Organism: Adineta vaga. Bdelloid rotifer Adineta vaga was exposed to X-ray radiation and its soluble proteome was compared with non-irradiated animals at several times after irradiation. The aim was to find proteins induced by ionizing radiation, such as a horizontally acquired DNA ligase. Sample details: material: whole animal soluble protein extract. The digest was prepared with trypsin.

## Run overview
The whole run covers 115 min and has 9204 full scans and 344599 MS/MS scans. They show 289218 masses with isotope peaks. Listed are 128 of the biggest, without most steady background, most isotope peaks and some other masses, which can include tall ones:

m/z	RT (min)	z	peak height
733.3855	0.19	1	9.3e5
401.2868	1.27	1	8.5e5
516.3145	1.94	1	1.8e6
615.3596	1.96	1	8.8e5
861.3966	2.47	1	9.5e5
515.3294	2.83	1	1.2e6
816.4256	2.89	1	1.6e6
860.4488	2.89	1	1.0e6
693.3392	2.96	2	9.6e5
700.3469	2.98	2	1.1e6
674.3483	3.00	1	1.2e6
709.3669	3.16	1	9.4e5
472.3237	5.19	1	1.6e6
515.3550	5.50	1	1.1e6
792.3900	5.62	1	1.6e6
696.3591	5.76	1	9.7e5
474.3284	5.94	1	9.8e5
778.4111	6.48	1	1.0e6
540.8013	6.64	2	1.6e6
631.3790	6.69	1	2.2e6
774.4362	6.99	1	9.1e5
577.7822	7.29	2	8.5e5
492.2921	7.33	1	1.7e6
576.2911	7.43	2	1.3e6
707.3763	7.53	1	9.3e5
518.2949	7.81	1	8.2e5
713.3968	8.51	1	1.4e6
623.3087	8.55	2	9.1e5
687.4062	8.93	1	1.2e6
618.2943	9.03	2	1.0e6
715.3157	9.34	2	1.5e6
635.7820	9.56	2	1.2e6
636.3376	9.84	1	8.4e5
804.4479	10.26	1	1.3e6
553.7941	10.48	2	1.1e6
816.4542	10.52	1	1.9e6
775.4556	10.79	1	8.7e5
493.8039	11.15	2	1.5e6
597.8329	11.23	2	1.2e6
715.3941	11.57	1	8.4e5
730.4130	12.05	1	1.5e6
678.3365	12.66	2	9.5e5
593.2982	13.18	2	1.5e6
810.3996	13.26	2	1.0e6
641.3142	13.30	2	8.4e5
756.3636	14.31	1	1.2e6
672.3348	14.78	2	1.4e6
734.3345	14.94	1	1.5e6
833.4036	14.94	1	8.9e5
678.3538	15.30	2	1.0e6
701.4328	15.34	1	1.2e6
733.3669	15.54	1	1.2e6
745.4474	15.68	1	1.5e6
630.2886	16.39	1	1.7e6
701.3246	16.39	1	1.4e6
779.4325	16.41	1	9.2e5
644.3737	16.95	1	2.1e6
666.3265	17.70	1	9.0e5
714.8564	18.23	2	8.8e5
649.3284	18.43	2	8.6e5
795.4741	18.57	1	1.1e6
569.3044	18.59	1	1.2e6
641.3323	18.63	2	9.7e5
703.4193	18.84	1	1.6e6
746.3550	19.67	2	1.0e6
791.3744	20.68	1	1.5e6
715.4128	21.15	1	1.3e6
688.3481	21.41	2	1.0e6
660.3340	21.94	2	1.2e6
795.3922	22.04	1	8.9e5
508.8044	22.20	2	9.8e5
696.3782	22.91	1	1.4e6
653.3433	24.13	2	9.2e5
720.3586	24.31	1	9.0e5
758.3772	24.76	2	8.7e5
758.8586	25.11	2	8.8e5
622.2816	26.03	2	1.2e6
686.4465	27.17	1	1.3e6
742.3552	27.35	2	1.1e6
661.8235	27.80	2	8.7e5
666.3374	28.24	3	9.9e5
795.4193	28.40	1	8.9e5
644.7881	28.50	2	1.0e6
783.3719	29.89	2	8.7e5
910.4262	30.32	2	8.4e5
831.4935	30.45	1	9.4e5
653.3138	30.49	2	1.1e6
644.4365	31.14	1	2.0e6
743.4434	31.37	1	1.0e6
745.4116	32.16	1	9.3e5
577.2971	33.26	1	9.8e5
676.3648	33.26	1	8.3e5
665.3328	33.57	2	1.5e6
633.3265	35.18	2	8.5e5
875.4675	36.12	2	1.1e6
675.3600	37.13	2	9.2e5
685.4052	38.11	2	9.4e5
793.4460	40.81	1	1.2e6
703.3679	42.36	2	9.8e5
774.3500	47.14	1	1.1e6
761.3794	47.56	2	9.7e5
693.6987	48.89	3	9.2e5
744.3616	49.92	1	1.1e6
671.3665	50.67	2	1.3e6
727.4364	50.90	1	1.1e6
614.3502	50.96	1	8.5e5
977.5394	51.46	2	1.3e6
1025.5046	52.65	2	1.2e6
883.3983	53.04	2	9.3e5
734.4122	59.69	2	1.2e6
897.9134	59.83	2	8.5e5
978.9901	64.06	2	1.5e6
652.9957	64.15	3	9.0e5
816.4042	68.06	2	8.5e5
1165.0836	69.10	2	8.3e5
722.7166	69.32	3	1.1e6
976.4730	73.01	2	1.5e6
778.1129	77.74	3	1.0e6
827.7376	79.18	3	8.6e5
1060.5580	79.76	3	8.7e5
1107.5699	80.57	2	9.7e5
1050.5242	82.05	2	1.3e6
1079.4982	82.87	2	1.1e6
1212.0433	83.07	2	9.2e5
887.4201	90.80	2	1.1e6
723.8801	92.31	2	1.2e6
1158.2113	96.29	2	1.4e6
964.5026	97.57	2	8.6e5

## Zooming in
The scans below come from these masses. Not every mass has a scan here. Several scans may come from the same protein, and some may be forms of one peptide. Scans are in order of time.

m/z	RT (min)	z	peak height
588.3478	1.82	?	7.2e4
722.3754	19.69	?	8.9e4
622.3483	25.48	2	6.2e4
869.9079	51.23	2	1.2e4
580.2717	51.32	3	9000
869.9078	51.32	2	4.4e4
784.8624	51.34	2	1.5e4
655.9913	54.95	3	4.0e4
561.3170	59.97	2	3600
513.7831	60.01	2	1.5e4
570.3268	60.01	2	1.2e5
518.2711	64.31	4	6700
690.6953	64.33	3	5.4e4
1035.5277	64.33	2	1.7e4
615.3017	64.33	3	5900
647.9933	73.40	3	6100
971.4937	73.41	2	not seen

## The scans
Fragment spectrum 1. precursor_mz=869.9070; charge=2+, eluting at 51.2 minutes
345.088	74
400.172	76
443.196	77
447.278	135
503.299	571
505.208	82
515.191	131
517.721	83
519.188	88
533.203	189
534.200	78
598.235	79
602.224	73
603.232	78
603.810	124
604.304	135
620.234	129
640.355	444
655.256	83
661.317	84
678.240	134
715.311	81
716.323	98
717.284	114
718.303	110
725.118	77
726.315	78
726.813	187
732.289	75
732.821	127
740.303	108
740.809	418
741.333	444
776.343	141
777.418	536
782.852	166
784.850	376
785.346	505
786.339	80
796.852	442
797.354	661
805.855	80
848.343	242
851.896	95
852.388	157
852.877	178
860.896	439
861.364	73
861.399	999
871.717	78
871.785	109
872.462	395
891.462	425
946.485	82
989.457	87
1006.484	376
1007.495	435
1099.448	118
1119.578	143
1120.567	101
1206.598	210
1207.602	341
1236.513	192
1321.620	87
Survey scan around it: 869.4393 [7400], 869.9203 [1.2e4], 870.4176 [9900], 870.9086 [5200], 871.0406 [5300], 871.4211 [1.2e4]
Matched peaks:
* 503.30 = y4
* 640.36 = y5
* 777.42 = y6
* 891.46 = y7
* 1006.48 = y8
* 1119.58 = y9
* 1206.60 = y10
* 603.81 = y10²⁺
* 1321.62 = y11
* 661.32 = y11²⁺
* 741.33 = y12²⁺
* 784.85 = y13²⁺
* 533.20 = b5
* 620.23 = b6
* 848.34 = b8
* 1099.45 = b10
* 1236.51 = b11
* 740.30 = b13²⁺
* 796.85 = b14²⁺
* 989.46 = y8-NH3
* 732.82 = y12-NH3²⁺
* 776.34 = y13-NH3²⁺
* 400.17 = b4-H2O
* 515.19 = b5-H2O
* 602.22 = b6-H2O
* 715.31 = b7-H2O
* 505.21 = a5
* 860.90 = precursor-H2O²⁺
* 861.40 = precursor-NH3²⁺
* 785.35 = y13²⁺ 13C
* 797.35 = b14²⁺ 13C
* 1007.50 = y8 13C
Likeliest peptide: GLSC(+57.02)DSLDNHHGWIK
Estimated confidence: medium
Lower-ranked matches: GLSC(+57.02)DSIDNHHGWIK (very low)
Mass alone cannot separate the I and L versions.

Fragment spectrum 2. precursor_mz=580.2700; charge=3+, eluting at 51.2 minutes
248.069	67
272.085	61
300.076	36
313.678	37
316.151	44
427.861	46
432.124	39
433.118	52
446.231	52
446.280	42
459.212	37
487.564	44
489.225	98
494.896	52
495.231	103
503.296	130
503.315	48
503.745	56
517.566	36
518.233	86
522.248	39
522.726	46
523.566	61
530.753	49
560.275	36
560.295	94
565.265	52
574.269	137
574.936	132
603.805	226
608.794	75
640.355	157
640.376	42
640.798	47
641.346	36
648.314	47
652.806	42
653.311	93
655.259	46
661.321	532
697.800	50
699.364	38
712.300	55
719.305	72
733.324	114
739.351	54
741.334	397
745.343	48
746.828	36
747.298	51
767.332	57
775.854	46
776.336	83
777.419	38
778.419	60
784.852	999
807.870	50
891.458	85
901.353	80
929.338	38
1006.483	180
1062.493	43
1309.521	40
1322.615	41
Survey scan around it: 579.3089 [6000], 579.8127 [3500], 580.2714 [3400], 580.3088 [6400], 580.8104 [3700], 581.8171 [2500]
Matched peaks:
* 446.28 = y3
* 503.30 = y4
* 640.36 = y5
* 777.42 = y6
* 891.46 = y7
* 446.23 = y7²⁺
* 1006.48 = y8
* 503.75 = y8²⁺
* 560.30 = y9²⁺
* 603.81 = y10²⁺
* 661.32 = y11²⁺
* 741.33 = y12²⁺
* 784.85 = y13²⁺
* 523.57 = y13³⁺
* 733.32 = b7
* 495.23 = y8-NH3²⁺
* 652.81 = y11-NH3²⁺
* 775.85 = y13-H2O²⁺
* 776.34 = y13-NH3²⁺
* 574.27 = precursor-H2O³⁺
* 248.07 = int SC(+57.02)
* 316.15 = int DSL
Likeliest peptide: GLSC(+57.02)DSLDNHHGWIK
Estimated confidence: medium
Lower-ranked matches: GLSC(+57.02)DSIDNHHGWIK (very low)
Mass alone cannot separate the I and L versions.

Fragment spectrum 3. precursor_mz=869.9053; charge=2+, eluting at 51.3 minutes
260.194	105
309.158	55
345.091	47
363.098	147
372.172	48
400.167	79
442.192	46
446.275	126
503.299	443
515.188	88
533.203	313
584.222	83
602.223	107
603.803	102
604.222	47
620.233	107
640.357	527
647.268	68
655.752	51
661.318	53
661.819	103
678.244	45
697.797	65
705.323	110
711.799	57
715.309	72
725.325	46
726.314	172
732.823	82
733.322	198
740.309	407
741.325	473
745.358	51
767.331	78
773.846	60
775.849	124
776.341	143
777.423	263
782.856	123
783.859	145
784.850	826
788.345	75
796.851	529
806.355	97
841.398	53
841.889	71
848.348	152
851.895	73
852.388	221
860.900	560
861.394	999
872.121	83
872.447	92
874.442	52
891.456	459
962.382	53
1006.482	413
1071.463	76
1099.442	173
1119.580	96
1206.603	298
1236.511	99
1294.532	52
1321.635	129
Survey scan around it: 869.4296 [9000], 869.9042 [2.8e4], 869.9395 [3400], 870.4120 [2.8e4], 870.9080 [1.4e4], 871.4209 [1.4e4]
Matched peaks:
* 260.19 = y2
* 446.28 = y3
* 503.30 = y4
* 640.36 = y5
* 777.42 = y6
* 891.46 = y7
* 1006.48 = y8
* 1119.58 = y9
* 1206.60 = y10
* 603.80 = y10²⁺
* 1321.64 = y11
* 661.32 = y11²⁺
* 741.33 = y12²⁺
* 784.85 = y13²⁺
* 841.40 = y14²⁺
* 533.20 = b5
* 620.23 = b6
* 733.32 = b7
* 848.35 = b8
* 962.38 = b9
* 1099.44 = b10
* 1236.51 = b11
* 647.27 = b12²⁺
* 740.31 = b13²⁺
* 796.85 = b14²⁺
* 874.44 = y7-NH3
* 732.82 = y12-NH3²⁺
* 775.85 = y13-H2O²⁺
* 776.34 = y13-NH3²⁺
* 400.17 = b4-H2O
* 515.19 = b5-H2O
* 602.22 = b6-H2O
* 715.31 = b7-H2O
* 788.35 = b14-NH3²⁺
* 705.32 = a7
* 860.90 = precursor-H2O²⁺
* 861.39 = precursor-NH3²⁺
* 363.10 = int SC(+57.02)D
Likeliest peptide: GLSC(+57.02)DSLDNHHGWIK
Estimated confidence: medium
Lower-ranked matches: GLSC(+57.02)DSIDNHHGWIK (very low)
Mass alone cannot separate the I and L versions.

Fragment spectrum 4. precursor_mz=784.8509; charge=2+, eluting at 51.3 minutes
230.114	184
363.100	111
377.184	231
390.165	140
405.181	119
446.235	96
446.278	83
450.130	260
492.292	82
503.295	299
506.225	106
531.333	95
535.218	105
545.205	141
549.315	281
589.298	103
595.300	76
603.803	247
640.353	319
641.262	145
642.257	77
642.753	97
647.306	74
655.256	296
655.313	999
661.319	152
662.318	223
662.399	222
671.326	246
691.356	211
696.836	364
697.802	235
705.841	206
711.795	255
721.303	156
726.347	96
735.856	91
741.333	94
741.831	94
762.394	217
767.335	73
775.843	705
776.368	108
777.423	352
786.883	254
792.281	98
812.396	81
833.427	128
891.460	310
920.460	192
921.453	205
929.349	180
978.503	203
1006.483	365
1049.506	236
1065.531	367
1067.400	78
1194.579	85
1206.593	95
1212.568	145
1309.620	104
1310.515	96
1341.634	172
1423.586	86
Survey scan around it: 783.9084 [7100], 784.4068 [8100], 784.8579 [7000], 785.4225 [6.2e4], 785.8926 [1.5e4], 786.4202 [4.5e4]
Matched peaks:
* 446.28 = y3
* 503.30 = y4
* 640.35 = y5
* 777.42 = y6
* 891.46 = y7
* 446.24 = y7²⁺
* 1006.48 = y8
* 1206.59 = y10
* 603.80 = y10²⁺
* 661.32 = y11²⁺
* 741.33 = y12²⁺
* 363.10 = b3
* 450.13 = b4
* 792.28 = b7
* 929.35 = b8
* 655.26 = b11²⁺
* 711.80 = b12²⁺
* 595.30 = y10-NH3²⁺
* 545.21 = b5-H2O
* 775.84 = precursor-H2O²⁺
* 741.83 = y12²⁺ 13C
Likeliest peptide: SC(+57.02)DSLDNHHGWIK
Estimated confidence: medium
Lower-ranked matches: SC(+57.02)DSIDNHHGWIK (very low)
Mass alone cannot separate the I and L versions.

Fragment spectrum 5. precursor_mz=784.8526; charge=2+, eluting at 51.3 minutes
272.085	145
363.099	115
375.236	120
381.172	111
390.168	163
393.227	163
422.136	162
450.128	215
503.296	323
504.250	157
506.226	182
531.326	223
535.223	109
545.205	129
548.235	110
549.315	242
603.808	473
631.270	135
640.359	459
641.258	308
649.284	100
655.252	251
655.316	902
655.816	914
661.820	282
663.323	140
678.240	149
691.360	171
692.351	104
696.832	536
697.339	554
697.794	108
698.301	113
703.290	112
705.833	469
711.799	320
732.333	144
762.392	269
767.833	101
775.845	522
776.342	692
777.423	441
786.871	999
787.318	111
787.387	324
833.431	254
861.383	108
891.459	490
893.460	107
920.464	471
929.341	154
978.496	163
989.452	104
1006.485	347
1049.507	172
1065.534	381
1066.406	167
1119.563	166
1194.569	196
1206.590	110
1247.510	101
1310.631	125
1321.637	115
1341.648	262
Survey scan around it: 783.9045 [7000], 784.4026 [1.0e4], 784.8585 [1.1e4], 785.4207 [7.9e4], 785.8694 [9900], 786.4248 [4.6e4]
Matched peaks:
* 503.30 = y4
* 640.36 = y5
* 777.42 = y6
* 891.46 = y7
* 1006.49 = y8
* 1119.56 = y9
* 1206.59 = y10
* 603.81 = y10²⁺
* 1321.64 = y11
* 363.10 = b3
* 450.13 = b4
* 678.24 = b6
* 929.34 = b8
* 1066.41 = b9
* 655.25 = b11²⁺
* 711.80 = b12²⁺
* 989.45 = y8-NH3
* 732.33 = y12-H2O²⁺
* 545.21 = b5-H2O
* 703.29 = b12-NH3²⁺
* 422.14 = a4
* 775.85 = precursor-H2O²⁺
* 776.34 = precursor-NH3²⁺
Likeliest peptide: SC(+57.02)DSLDNHHGWIK
Estimated confidence: medium
Lower-ranked matches: SC(+57.02)DSIDNHHGWIK (very low)
Mass alone cannot separate the I and L versions.

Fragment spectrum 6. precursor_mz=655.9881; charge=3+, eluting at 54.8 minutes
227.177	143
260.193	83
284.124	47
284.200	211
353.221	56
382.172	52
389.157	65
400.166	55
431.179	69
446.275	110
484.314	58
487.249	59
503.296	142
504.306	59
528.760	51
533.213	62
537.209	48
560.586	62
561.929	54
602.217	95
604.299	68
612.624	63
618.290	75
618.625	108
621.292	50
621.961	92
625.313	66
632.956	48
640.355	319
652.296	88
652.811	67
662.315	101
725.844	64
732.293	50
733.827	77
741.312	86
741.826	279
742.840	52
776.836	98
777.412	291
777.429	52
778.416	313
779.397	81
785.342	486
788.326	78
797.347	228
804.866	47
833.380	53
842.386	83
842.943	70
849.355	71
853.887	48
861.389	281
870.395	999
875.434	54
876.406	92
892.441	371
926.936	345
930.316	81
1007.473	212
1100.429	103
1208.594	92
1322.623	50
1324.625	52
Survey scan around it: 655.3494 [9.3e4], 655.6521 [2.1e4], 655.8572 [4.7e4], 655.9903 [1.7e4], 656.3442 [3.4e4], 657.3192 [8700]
Matched peaks:
* 260.19 = y2
* 446.28 = y3
* 503.30 = y4
* 640.36 = y5
* 777.41 = y6
* 892.44 = y7
* 1007.47 = y8
* 604.30 = y10²⁺
* 1322.62 = y11
* 741.83 = y12²⁺
* 785.34 = y13²⁺
* 870.40 = y15²⁺
* 926.94 = y16²⁺
* 618.29 = y16³⁺
* 227.18 = b2
* 284.20 = b3
* 484.31 = b5
* 853.89 = b15²⁺
* 652.81 = y11-H2O²⁺
* 776.84 = y13-NH3²⁺
* 833.38 = y14-NH3²⁺
* 861.39 = y15-H2O²⁺
* 431.18 = int DSLD
* 618.63 = y16³⁺ 13C
Likeliest peptide: LIGLSC(+57.02)DSLDN(+0.98)HHGWIK
Estimated confidence: medium
Lower-ranked matches: LIGLSC(+57.02)DSIDN(+0.98)HHGWIK (very low)
Mass alone cannot separate the I and L versions.

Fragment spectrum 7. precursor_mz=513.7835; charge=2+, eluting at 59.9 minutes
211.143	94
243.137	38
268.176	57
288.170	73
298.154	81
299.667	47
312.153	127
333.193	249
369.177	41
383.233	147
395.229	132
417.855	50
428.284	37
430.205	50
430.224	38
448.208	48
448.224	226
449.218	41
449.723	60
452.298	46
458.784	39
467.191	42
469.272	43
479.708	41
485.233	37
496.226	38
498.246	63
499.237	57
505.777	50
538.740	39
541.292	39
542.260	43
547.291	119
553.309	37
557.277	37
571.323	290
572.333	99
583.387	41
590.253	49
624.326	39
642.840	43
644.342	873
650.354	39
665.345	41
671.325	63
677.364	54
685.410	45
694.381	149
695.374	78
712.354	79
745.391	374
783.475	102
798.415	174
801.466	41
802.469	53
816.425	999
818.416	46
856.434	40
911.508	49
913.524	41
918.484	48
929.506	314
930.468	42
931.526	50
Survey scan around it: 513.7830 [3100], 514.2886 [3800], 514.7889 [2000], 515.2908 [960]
Matched peaks:
* 333.19 = y2
* 448.22 = y3
* 547.29 = y4
* 644.34 = y5
* 745.39 = y6
* 816.43 = y7
* 929.51 = y8
* 211.14 = b2
* 383.23 = b4
* 694.38 = b7
* 430.21 = y3-H2O
* 798.42 = y7-H2O
* 911.51 = y8-H2O
Likeliest peptide: PIATPVDWK
Estimated confidence: high

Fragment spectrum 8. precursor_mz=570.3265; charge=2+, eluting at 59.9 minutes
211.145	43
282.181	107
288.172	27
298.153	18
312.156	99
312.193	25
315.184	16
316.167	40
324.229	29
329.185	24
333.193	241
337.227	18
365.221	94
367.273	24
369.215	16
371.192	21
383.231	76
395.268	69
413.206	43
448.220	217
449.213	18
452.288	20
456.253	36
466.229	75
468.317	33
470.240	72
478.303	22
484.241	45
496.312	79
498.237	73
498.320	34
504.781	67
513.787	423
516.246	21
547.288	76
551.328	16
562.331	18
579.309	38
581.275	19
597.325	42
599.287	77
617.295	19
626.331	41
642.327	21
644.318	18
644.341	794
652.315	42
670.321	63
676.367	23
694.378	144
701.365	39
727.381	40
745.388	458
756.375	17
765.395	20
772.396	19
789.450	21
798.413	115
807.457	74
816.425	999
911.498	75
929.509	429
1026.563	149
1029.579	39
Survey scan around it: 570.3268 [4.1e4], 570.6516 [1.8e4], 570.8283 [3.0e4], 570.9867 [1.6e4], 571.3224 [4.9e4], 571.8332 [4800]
Compared with scan 7, this peptide measures about 113.09 Da heavier. The two peak together, so the shorter may have broken off the longer in the ion source. The peaks in common include that scan's y2, y3, y4, y5, y6, y7 and y8. Moved by the same mass: scan 7's b2 to 324.23 (b3 here), b4 to 496.31 (b5 here), b7 to 807.46 (b8 here).
Matched peaks:
* 333.19 = y2
* 448.22 = y3
* 547.29 = y4
* 644.34 = y5
* 745.39 = y6
* 816.43 = y7
* 929.51 = y8
* 1026.56 = y9
* 513.79 = y9²⁺
* 211.15 = b2
* 324.23 = b3
* 395.27 = b4
* 496.31 = b5
* 807.46 = b8
* 315.18 = y2-H2O
* 316.17 = y2-NH3
* 626.33 = y5-H2O
* 727.38 = y6-H2O
* 798.41 = y7-H2O
* 911.50 = y8-H2O
* 456.25 = y8-H2O²⁺
* 504.78 = y9-H2O²⁺
* 478.30 = b5-H2O
* 789.45 = b8-H2O
* 367.27 = a4
* 468.32 = a5
* 282.18 = int PIA
* 312.16 = int PVD
* 369.22 = int ATPV
* 383.23 = int PIAT
* 413.21 = int TPVD
* 498.24 = int PVDW
Likeliest peptide: LPIATPVDWK
Estimated confidence: high

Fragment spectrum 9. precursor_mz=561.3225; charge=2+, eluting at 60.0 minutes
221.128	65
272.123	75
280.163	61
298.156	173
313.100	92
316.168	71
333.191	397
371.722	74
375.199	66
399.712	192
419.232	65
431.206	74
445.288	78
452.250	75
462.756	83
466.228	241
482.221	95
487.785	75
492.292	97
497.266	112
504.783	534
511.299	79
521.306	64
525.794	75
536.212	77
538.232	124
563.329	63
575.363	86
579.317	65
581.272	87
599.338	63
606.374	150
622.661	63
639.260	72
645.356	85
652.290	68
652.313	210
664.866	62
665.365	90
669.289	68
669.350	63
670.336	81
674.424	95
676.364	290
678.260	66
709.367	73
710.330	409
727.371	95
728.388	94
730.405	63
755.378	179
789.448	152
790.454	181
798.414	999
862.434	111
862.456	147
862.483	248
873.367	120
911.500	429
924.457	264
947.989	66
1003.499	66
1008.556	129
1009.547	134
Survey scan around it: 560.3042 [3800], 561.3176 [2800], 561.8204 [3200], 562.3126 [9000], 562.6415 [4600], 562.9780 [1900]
Relative to scan 8, this peptide measures about 18.01 Da lighter. Recurring here: scan 8's y2. Shifted by that mass: scan 8's b8 to 789.45, y6 to 727.37, y7 to 798.41, y8 to 911.50, y9 to 1008.56.
Matched peaks:
* 333.19 = y2
* 727.37 = y6
* 798.41 = y7
* 399.71 = y7²⁺
* 911.50 = y8
* 1008.56 = y9
* 504.78 = y9²⁺
* 575.36 = b6
* 674.42 = b7
* 789.45 = b8
* 316.17 = y2-NH3
* 709.37 = y6-H2O
Likeliest peptide: LPIAT(-18.01)PVDWK
Estimated confidence: low
Lower-ranked matches: LPIATPVD(-18.01)WK (very low)
Localization is not certain.

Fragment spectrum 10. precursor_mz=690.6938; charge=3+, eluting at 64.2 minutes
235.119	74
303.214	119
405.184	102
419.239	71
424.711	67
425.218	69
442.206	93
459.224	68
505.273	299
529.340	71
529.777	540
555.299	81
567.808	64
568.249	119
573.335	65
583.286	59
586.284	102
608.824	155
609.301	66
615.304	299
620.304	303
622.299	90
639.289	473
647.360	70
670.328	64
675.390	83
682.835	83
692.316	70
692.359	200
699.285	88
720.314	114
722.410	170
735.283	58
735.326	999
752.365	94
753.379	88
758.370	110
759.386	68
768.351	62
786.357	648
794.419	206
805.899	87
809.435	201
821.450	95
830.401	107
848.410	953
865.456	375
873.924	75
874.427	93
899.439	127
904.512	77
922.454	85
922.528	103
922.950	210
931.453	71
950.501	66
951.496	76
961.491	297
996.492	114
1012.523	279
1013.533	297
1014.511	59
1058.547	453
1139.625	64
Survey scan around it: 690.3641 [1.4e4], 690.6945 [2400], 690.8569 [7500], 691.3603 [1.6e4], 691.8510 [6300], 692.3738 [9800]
Matched peaks:
* 303.21 = y2
* 505.27 = y4
* 620.30 = y5
* 735.33 = y6
* 848.41 = y7
* 424.71 = y7²⁺
* 961.49 = y8
* 1058.55 = y9
* 529.78 = y9²⁺
* 873.92 = y15²⁺
* 922.45 = y16²⁺
* 615.30 = y16³⁺
* 794.42 = b7
* 865.46 = b8
* 1012.52 = b9
* 830.40 = y7-H2O
* 235.12 = int PH
* 568.25 = int PHGEF
* 639.29 = int PHGEFA
* 874.43 = y15²⁺ 13C
* 1013.53 = b9 13C
Likeliest peptide: IIPHGEFAFPIIDDSDRK
Estimated confidence: high

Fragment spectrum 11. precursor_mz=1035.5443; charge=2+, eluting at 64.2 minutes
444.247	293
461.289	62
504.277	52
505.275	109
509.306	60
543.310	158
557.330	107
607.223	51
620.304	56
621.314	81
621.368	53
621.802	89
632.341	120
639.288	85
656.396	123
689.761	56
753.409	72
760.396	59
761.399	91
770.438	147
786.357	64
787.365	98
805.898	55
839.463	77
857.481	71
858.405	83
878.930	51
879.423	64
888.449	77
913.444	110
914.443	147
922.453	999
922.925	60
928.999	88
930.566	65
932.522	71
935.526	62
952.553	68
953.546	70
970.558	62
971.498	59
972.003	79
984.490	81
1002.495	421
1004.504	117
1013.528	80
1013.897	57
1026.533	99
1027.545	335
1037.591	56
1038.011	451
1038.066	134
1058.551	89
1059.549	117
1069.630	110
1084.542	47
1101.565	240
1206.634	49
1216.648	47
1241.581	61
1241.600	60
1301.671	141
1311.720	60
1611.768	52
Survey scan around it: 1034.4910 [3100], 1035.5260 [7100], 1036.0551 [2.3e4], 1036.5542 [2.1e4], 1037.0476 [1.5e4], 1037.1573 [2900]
Same neutral mass as scan 10, at another charge and at about the same time. The peaks in common include that scan's y4, y5, y9 and y16²⁺.
Matched peaks:
* 505.28 = y4
* 620.30 = y5
* 1058.55 = y9
* 922.45 = y16²⁺
* 461.29 = b4
* 913.44 = y16-H2O²⁺
* 1026.53 = precursor-H2O²⁺
* 639.29 = int PHGEFA
* 1059.55 = y9 13C
Likeliest peptide: IIPHGEFAFPIIDDSDRK
Estimated confidence: fairly high
Probably co-isolated: ITTQIVNSLVNQQQDTLR/2 at m/z 1036.06, with b4 444.25, y4 504.28, b5 557.33, y5 632.34, b6 656.40, y6 760.40, b7 770.44, b8 857.48, b9 970.56, y8 1002.50, b10 1069.63, y9 1101.57

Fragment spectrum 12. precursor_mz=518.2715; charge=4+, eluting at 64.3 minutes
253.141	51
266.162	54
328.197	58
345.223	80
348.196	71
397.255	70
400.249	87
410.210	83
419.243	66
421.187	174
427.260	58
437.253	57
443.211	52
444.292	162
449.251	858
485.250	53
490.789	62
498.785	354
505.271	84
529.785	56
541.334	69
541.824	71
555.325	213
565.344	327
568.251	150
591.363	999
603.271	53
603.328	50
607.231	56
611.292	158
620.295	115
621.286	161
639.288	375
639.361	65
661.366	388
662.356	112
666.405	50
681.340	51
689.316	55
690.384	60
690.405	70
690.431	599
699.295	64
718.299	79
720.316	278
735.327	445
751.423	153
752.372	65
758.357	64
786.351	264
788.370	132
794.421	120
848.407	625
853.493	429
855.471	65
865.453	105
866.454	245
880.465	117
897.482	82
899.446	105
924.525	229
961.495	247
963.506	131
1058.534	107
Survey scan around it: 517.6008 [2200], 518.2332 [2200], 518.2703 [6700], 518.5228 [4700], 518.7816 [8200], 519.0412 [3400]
Same neutral mass as scan 10, at another charge and at about the same time. Shared peaks include that scan's b8, y4, y5, y6, y7, y8, y9 and y9²⁺.
Matched peaks:
* 505.27 = y4
* 253.14 = y4²⁺
* 620.30 = y5
* 735.33 = y6
* 848.41 = y7
* 961.50 = y8
* 1058.53 = y9
* 529.79 = y9²⁺
* 794.42 = b7
* 865.45 = b8
* 603.27 = y5-NH3
* 718.30 = y6-NH3
Likeliest peptide: IIPHGEFAFPIIDDSDRK
Estimated confidence: fairly high
Probably co-isolated: TRRPSLADVIPDWPALHK/4 at m/z 518.79, with y3 397.26, y5 565.34, y6 751.42, y7 866.45, y8 963.51

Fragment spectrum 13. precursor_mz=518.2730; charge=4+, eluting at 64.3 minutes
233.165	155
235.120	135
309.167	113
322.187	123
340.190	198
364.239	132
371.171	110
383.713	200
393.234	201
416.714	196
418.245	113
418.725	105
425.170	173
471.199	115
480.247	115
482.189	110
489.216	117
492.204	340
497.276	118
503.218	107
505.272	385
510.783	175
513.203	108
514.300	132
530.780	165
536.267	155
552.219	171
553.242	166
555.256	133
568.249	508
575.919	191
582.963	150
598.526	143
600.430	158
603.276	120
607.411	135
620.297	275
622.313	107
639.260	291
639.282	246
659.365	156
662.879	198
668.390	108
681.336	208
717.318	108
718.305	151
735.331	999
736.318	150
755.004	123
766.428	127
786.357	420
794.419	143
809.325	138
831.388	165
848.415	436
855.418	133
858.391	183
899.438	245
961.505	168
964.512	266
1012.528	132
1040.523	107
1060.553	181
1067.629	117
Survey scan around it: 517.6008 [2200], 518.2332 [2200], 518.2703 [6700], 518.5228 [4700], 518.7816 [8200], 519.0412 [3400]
The same neutral mass as scan 10, in a different charge state and at about the same time. Recurring here: scan 10's b7, b9, y4, y5, y6, y7 and y8.
Matched peaks:
* 418.25 = y3
* 505.27 = y4
* 620.30 = y5
* 735.33 = y6
* 848.42 = y7
* 961.51 = y8
* 582.96 = y15³⁺
* 794.42 = b7
* 1012.53 = b9
* 668.39 = b12²⁺
* 603.28 = y5-NH3
* 717.32 = y6-H2O
* 718.31 = y6-NH3
* 831.39 = y7-NH3
* 1040.52 = y9-H2O
* 659.37 = b12-H2O²⁺
* 766.43 = a7
* 471.20 = int HGEF
Likeliest peptide: IIPHGEFAFPIIDDSDRK
Estimated confidence: high

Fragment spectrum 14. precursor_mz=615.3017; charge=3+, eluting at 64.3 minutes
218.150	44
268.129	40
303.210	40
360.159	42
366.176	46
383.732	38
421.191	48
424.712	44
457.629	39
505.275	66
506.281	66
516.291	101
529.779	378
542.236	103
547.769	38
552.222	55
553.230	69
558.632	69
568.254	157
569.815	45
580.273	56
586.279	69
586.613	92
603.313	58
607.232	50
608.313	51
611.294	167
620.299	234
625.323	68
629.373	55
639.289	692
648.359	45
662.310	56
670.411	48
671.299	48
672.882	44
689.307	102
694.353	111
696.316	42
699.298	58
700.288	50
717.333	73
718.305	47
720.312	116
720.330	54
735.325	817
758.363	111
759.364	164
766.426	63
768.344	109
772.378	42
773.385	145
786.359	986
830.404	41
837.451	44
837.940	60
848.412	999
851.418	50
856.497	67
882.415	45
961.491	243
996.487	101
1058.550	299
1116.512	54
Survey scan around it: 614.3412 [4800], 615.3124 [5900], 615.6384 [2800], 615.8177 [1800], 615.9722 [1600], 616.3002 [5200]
Against scan 12, the neutral mass is about 226.17 Da lighter. Shared peaks include that scan's y4, y5, y6, y7, y8, y9 and y9²⁺. Shifted by that mass: that scan's b7 to 568.25 (b5 here), b8 to 639.29 (b6 here).
Matched peaks:
* 303.21 = y2
* 505.28 = y4
* 620.30 = y5
* 735.33 = y6
* 848.41 = y7
* 424.71 = y7²⁺
* 961.49 = y8
* 1058.55 = y9
* 529.78 = y9²⁺
* 603.31 = y10²⁺
* 421.19 = b4
* 568.25 = b5
* 639.29 = b6
* 786.36 = b7
* 996.49 = b9
* 718.31 = y6-NH3
* 830.40 = y7-H2O
* 768.34 = b7-H2O
* 611.29 = a6
* 758.36 = a7
Likeliest peptide: PHGEFAFPIIDDSDRK
Estimated confidence: high

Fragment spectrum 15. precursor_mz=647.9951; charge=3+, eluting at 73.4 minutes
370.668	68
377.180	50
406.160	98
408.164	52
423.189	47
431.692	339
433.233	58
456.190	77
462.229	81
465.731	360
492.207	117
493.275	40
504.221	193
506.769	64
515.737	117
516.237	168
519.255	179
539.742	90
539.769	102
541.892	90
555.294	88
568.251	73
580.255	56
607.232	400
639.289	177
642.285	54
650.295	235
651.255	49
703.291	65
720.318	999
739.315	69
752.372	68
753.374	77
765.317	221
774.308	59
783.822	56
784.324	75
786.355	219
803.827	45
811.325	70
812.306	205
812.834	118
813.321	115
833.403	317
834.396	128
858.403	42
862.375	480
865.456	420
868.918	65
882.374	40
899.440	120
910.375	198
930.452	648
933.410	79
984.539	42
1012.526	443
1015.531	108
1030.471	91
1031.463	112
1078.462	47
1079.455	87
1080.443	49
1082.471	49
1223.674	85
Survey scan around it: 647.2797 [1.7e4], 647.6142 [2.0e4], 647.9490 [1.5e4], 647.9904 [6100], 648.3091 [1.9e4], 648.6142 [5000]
Relative to scan 12, this peptide measures about 128.09 Da lighter. The peaks in common include scan 12's b8. Moved by the same mass: that scan's y4 to 377.18 (y3 here), y5 to 492.21 (y4 here), y6 to 607.23 (y5 here), y7 to 720.32 (y6 here), y8 to 833.40 (y7 here).
Matched peaks:
* 377.18 = y3
* 492.21 = y4
* 607.23 = y5
* 720.32 = y6
* 833.40 = y7
* 930.45 = y8
* 465.73 = y8²⁺
* 858.40 = y15²⁺
* 865.46 = b8
* 433.23 = b8²⁺
* 1012.53 = b9
* 506.77 = b9²⁺
* 555.29 = b10²⁺
* 703.29 = y6-NH3
* 984.54 = a9
* 568.25 = int PHGEF
* 639.29 = int PHGEFA
Likeliest peptide: IIPHGEFAFPIIDDSDR
Estimated confidence: high

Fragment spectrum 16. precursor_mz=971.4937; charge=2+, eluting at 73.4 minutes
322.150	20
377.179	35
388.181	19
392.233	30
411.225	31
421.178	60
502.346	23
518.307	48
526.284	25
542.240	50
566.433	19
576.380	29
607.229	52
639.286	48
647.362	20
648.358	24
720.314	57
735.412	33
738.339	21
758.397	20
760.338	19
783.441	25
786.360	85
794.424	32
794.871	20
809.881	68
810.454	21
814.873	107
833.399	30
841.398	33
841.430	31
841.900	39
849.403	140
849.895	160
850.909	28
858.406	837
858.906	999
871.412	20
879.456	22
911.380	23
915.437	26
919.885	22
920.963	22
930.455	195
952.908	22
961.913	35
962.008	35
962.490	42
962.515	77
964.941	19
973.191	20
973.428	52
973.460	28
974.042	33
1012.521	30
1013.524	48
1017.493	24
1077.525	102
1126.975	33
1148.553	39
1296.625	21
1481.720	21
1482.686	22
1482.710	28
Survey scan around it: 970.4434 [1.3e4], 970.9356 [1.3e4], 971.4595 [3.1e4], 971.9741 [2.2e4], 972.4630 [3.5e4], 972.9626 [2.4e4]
Same neutral mass as scan 15, in a different charge state and at about the same time. The peaks in common include scan 15's b9, y3, y5, y6, y7, y8 and y15²⁺.
Matched peaks:
* 377.18 = y3
* 607.23 = y5
* 720.31 = y6
* 833.40 = y7
* 930.46 = y8
* 1077.53 = y9
* 1148.55 = y10
* 1481.72 = y13
* 809.88 = y14²⁺
* 858.41 = y15²⁺
* 518.31 = b5
* 647.36 = b6
* 794.42 = b7
* 1012.52 = b9
* 849.40 = y15-H2O²⁺
* 849.90 = y15-NH3²⁺
* 962.49 = precursor-H2O²⁺
* 639.29 = int PHGEFA
* 858.91 = y15²⁺ 13C
Likeliest peptide: IIPHGEFAFPIIDDSDR
Estimated confidence: high

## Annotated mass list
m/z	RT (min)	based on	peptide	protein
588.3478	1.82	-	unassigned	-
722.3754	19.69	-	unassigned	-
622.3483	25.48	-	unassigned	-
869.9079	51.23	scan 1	GLSC(+57.02)DSLDNHHGWIK (I or L uncertain)	Thioredoxin domain-containing protein (A0A814KRI7)
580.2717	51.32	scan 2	GLSC(+57.02)DSLDNHHGWIK (I or L uncertain)	Thioredoxin domain-containing protein (A0A814KRI7)
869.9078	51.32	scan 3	GLSC(+57.02)DSLDNHHGWIK (I or L uncertain)	Thioredoxin domain-containing protein (A0A814KRI7)
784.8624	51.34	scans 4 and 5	SC(+57.02)DSLDNHHGWIK (I or L uncertain)	Thioredoxin domain-containing protein (A0A814KRI7)
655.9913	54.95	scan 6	LIGLSC(+57.02)DSLDN(+0.98)HHGWIK (I or L uncertain)	Thioredoxin domain-containing protein (A0A814KRI7)
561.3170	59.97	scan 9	LPIAT(-18.01)PVDWK (site uncertain)	Thioredoxin domain-containing protein (A0A814KRI7)
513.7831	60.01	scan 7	PIATPVDWK	Thioredoxin domain-containing protein (A0A814KRI7)
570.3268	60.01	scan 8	LPIATPVDWK	Thioredoxin domain-containing protein (A0A814KRI7)
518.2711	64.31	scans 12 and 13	IIPHGEFAFPIIDDSDRK	Thioredoxin domain-containing protein (A0A814KRI7)
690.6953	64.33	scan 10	IIPHGEFAFPIIDDSDRK	Thioredoxin domain-containing protein (A0A814KRI7)
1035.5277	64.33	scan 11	IIPHGEFAFPIIDDSDRK	Thioredoxin domain-containing protein (A0A814KRI7)
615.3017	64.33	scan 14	PHGEFAFPIIDDSDRK	Thioredoxin domain-containing protein (A0A814KRI7)
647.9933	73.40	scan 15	IIPHGEFAFPIIDDSDR	Thioredoxin domain-containing protein (A0A814KRI7)
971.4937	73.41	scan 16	IIPHGEFAFPIIDDSDR	Thioredoxin domain-containing protein (A0A814KRI7)

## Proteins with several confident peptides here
- Scans 1, 2, 3, 4, 5, 6, 7, 8, 9, 10, 11, 12, 13, 14, 15 and 16: 8 peptides of Thioredoxin domain-containing protein (EDS130_LOCUS20785, A0A814KRI7, Adineta ricciae). These scans cover residues 66-82, 101-118 and 182-191 of its 233 residues.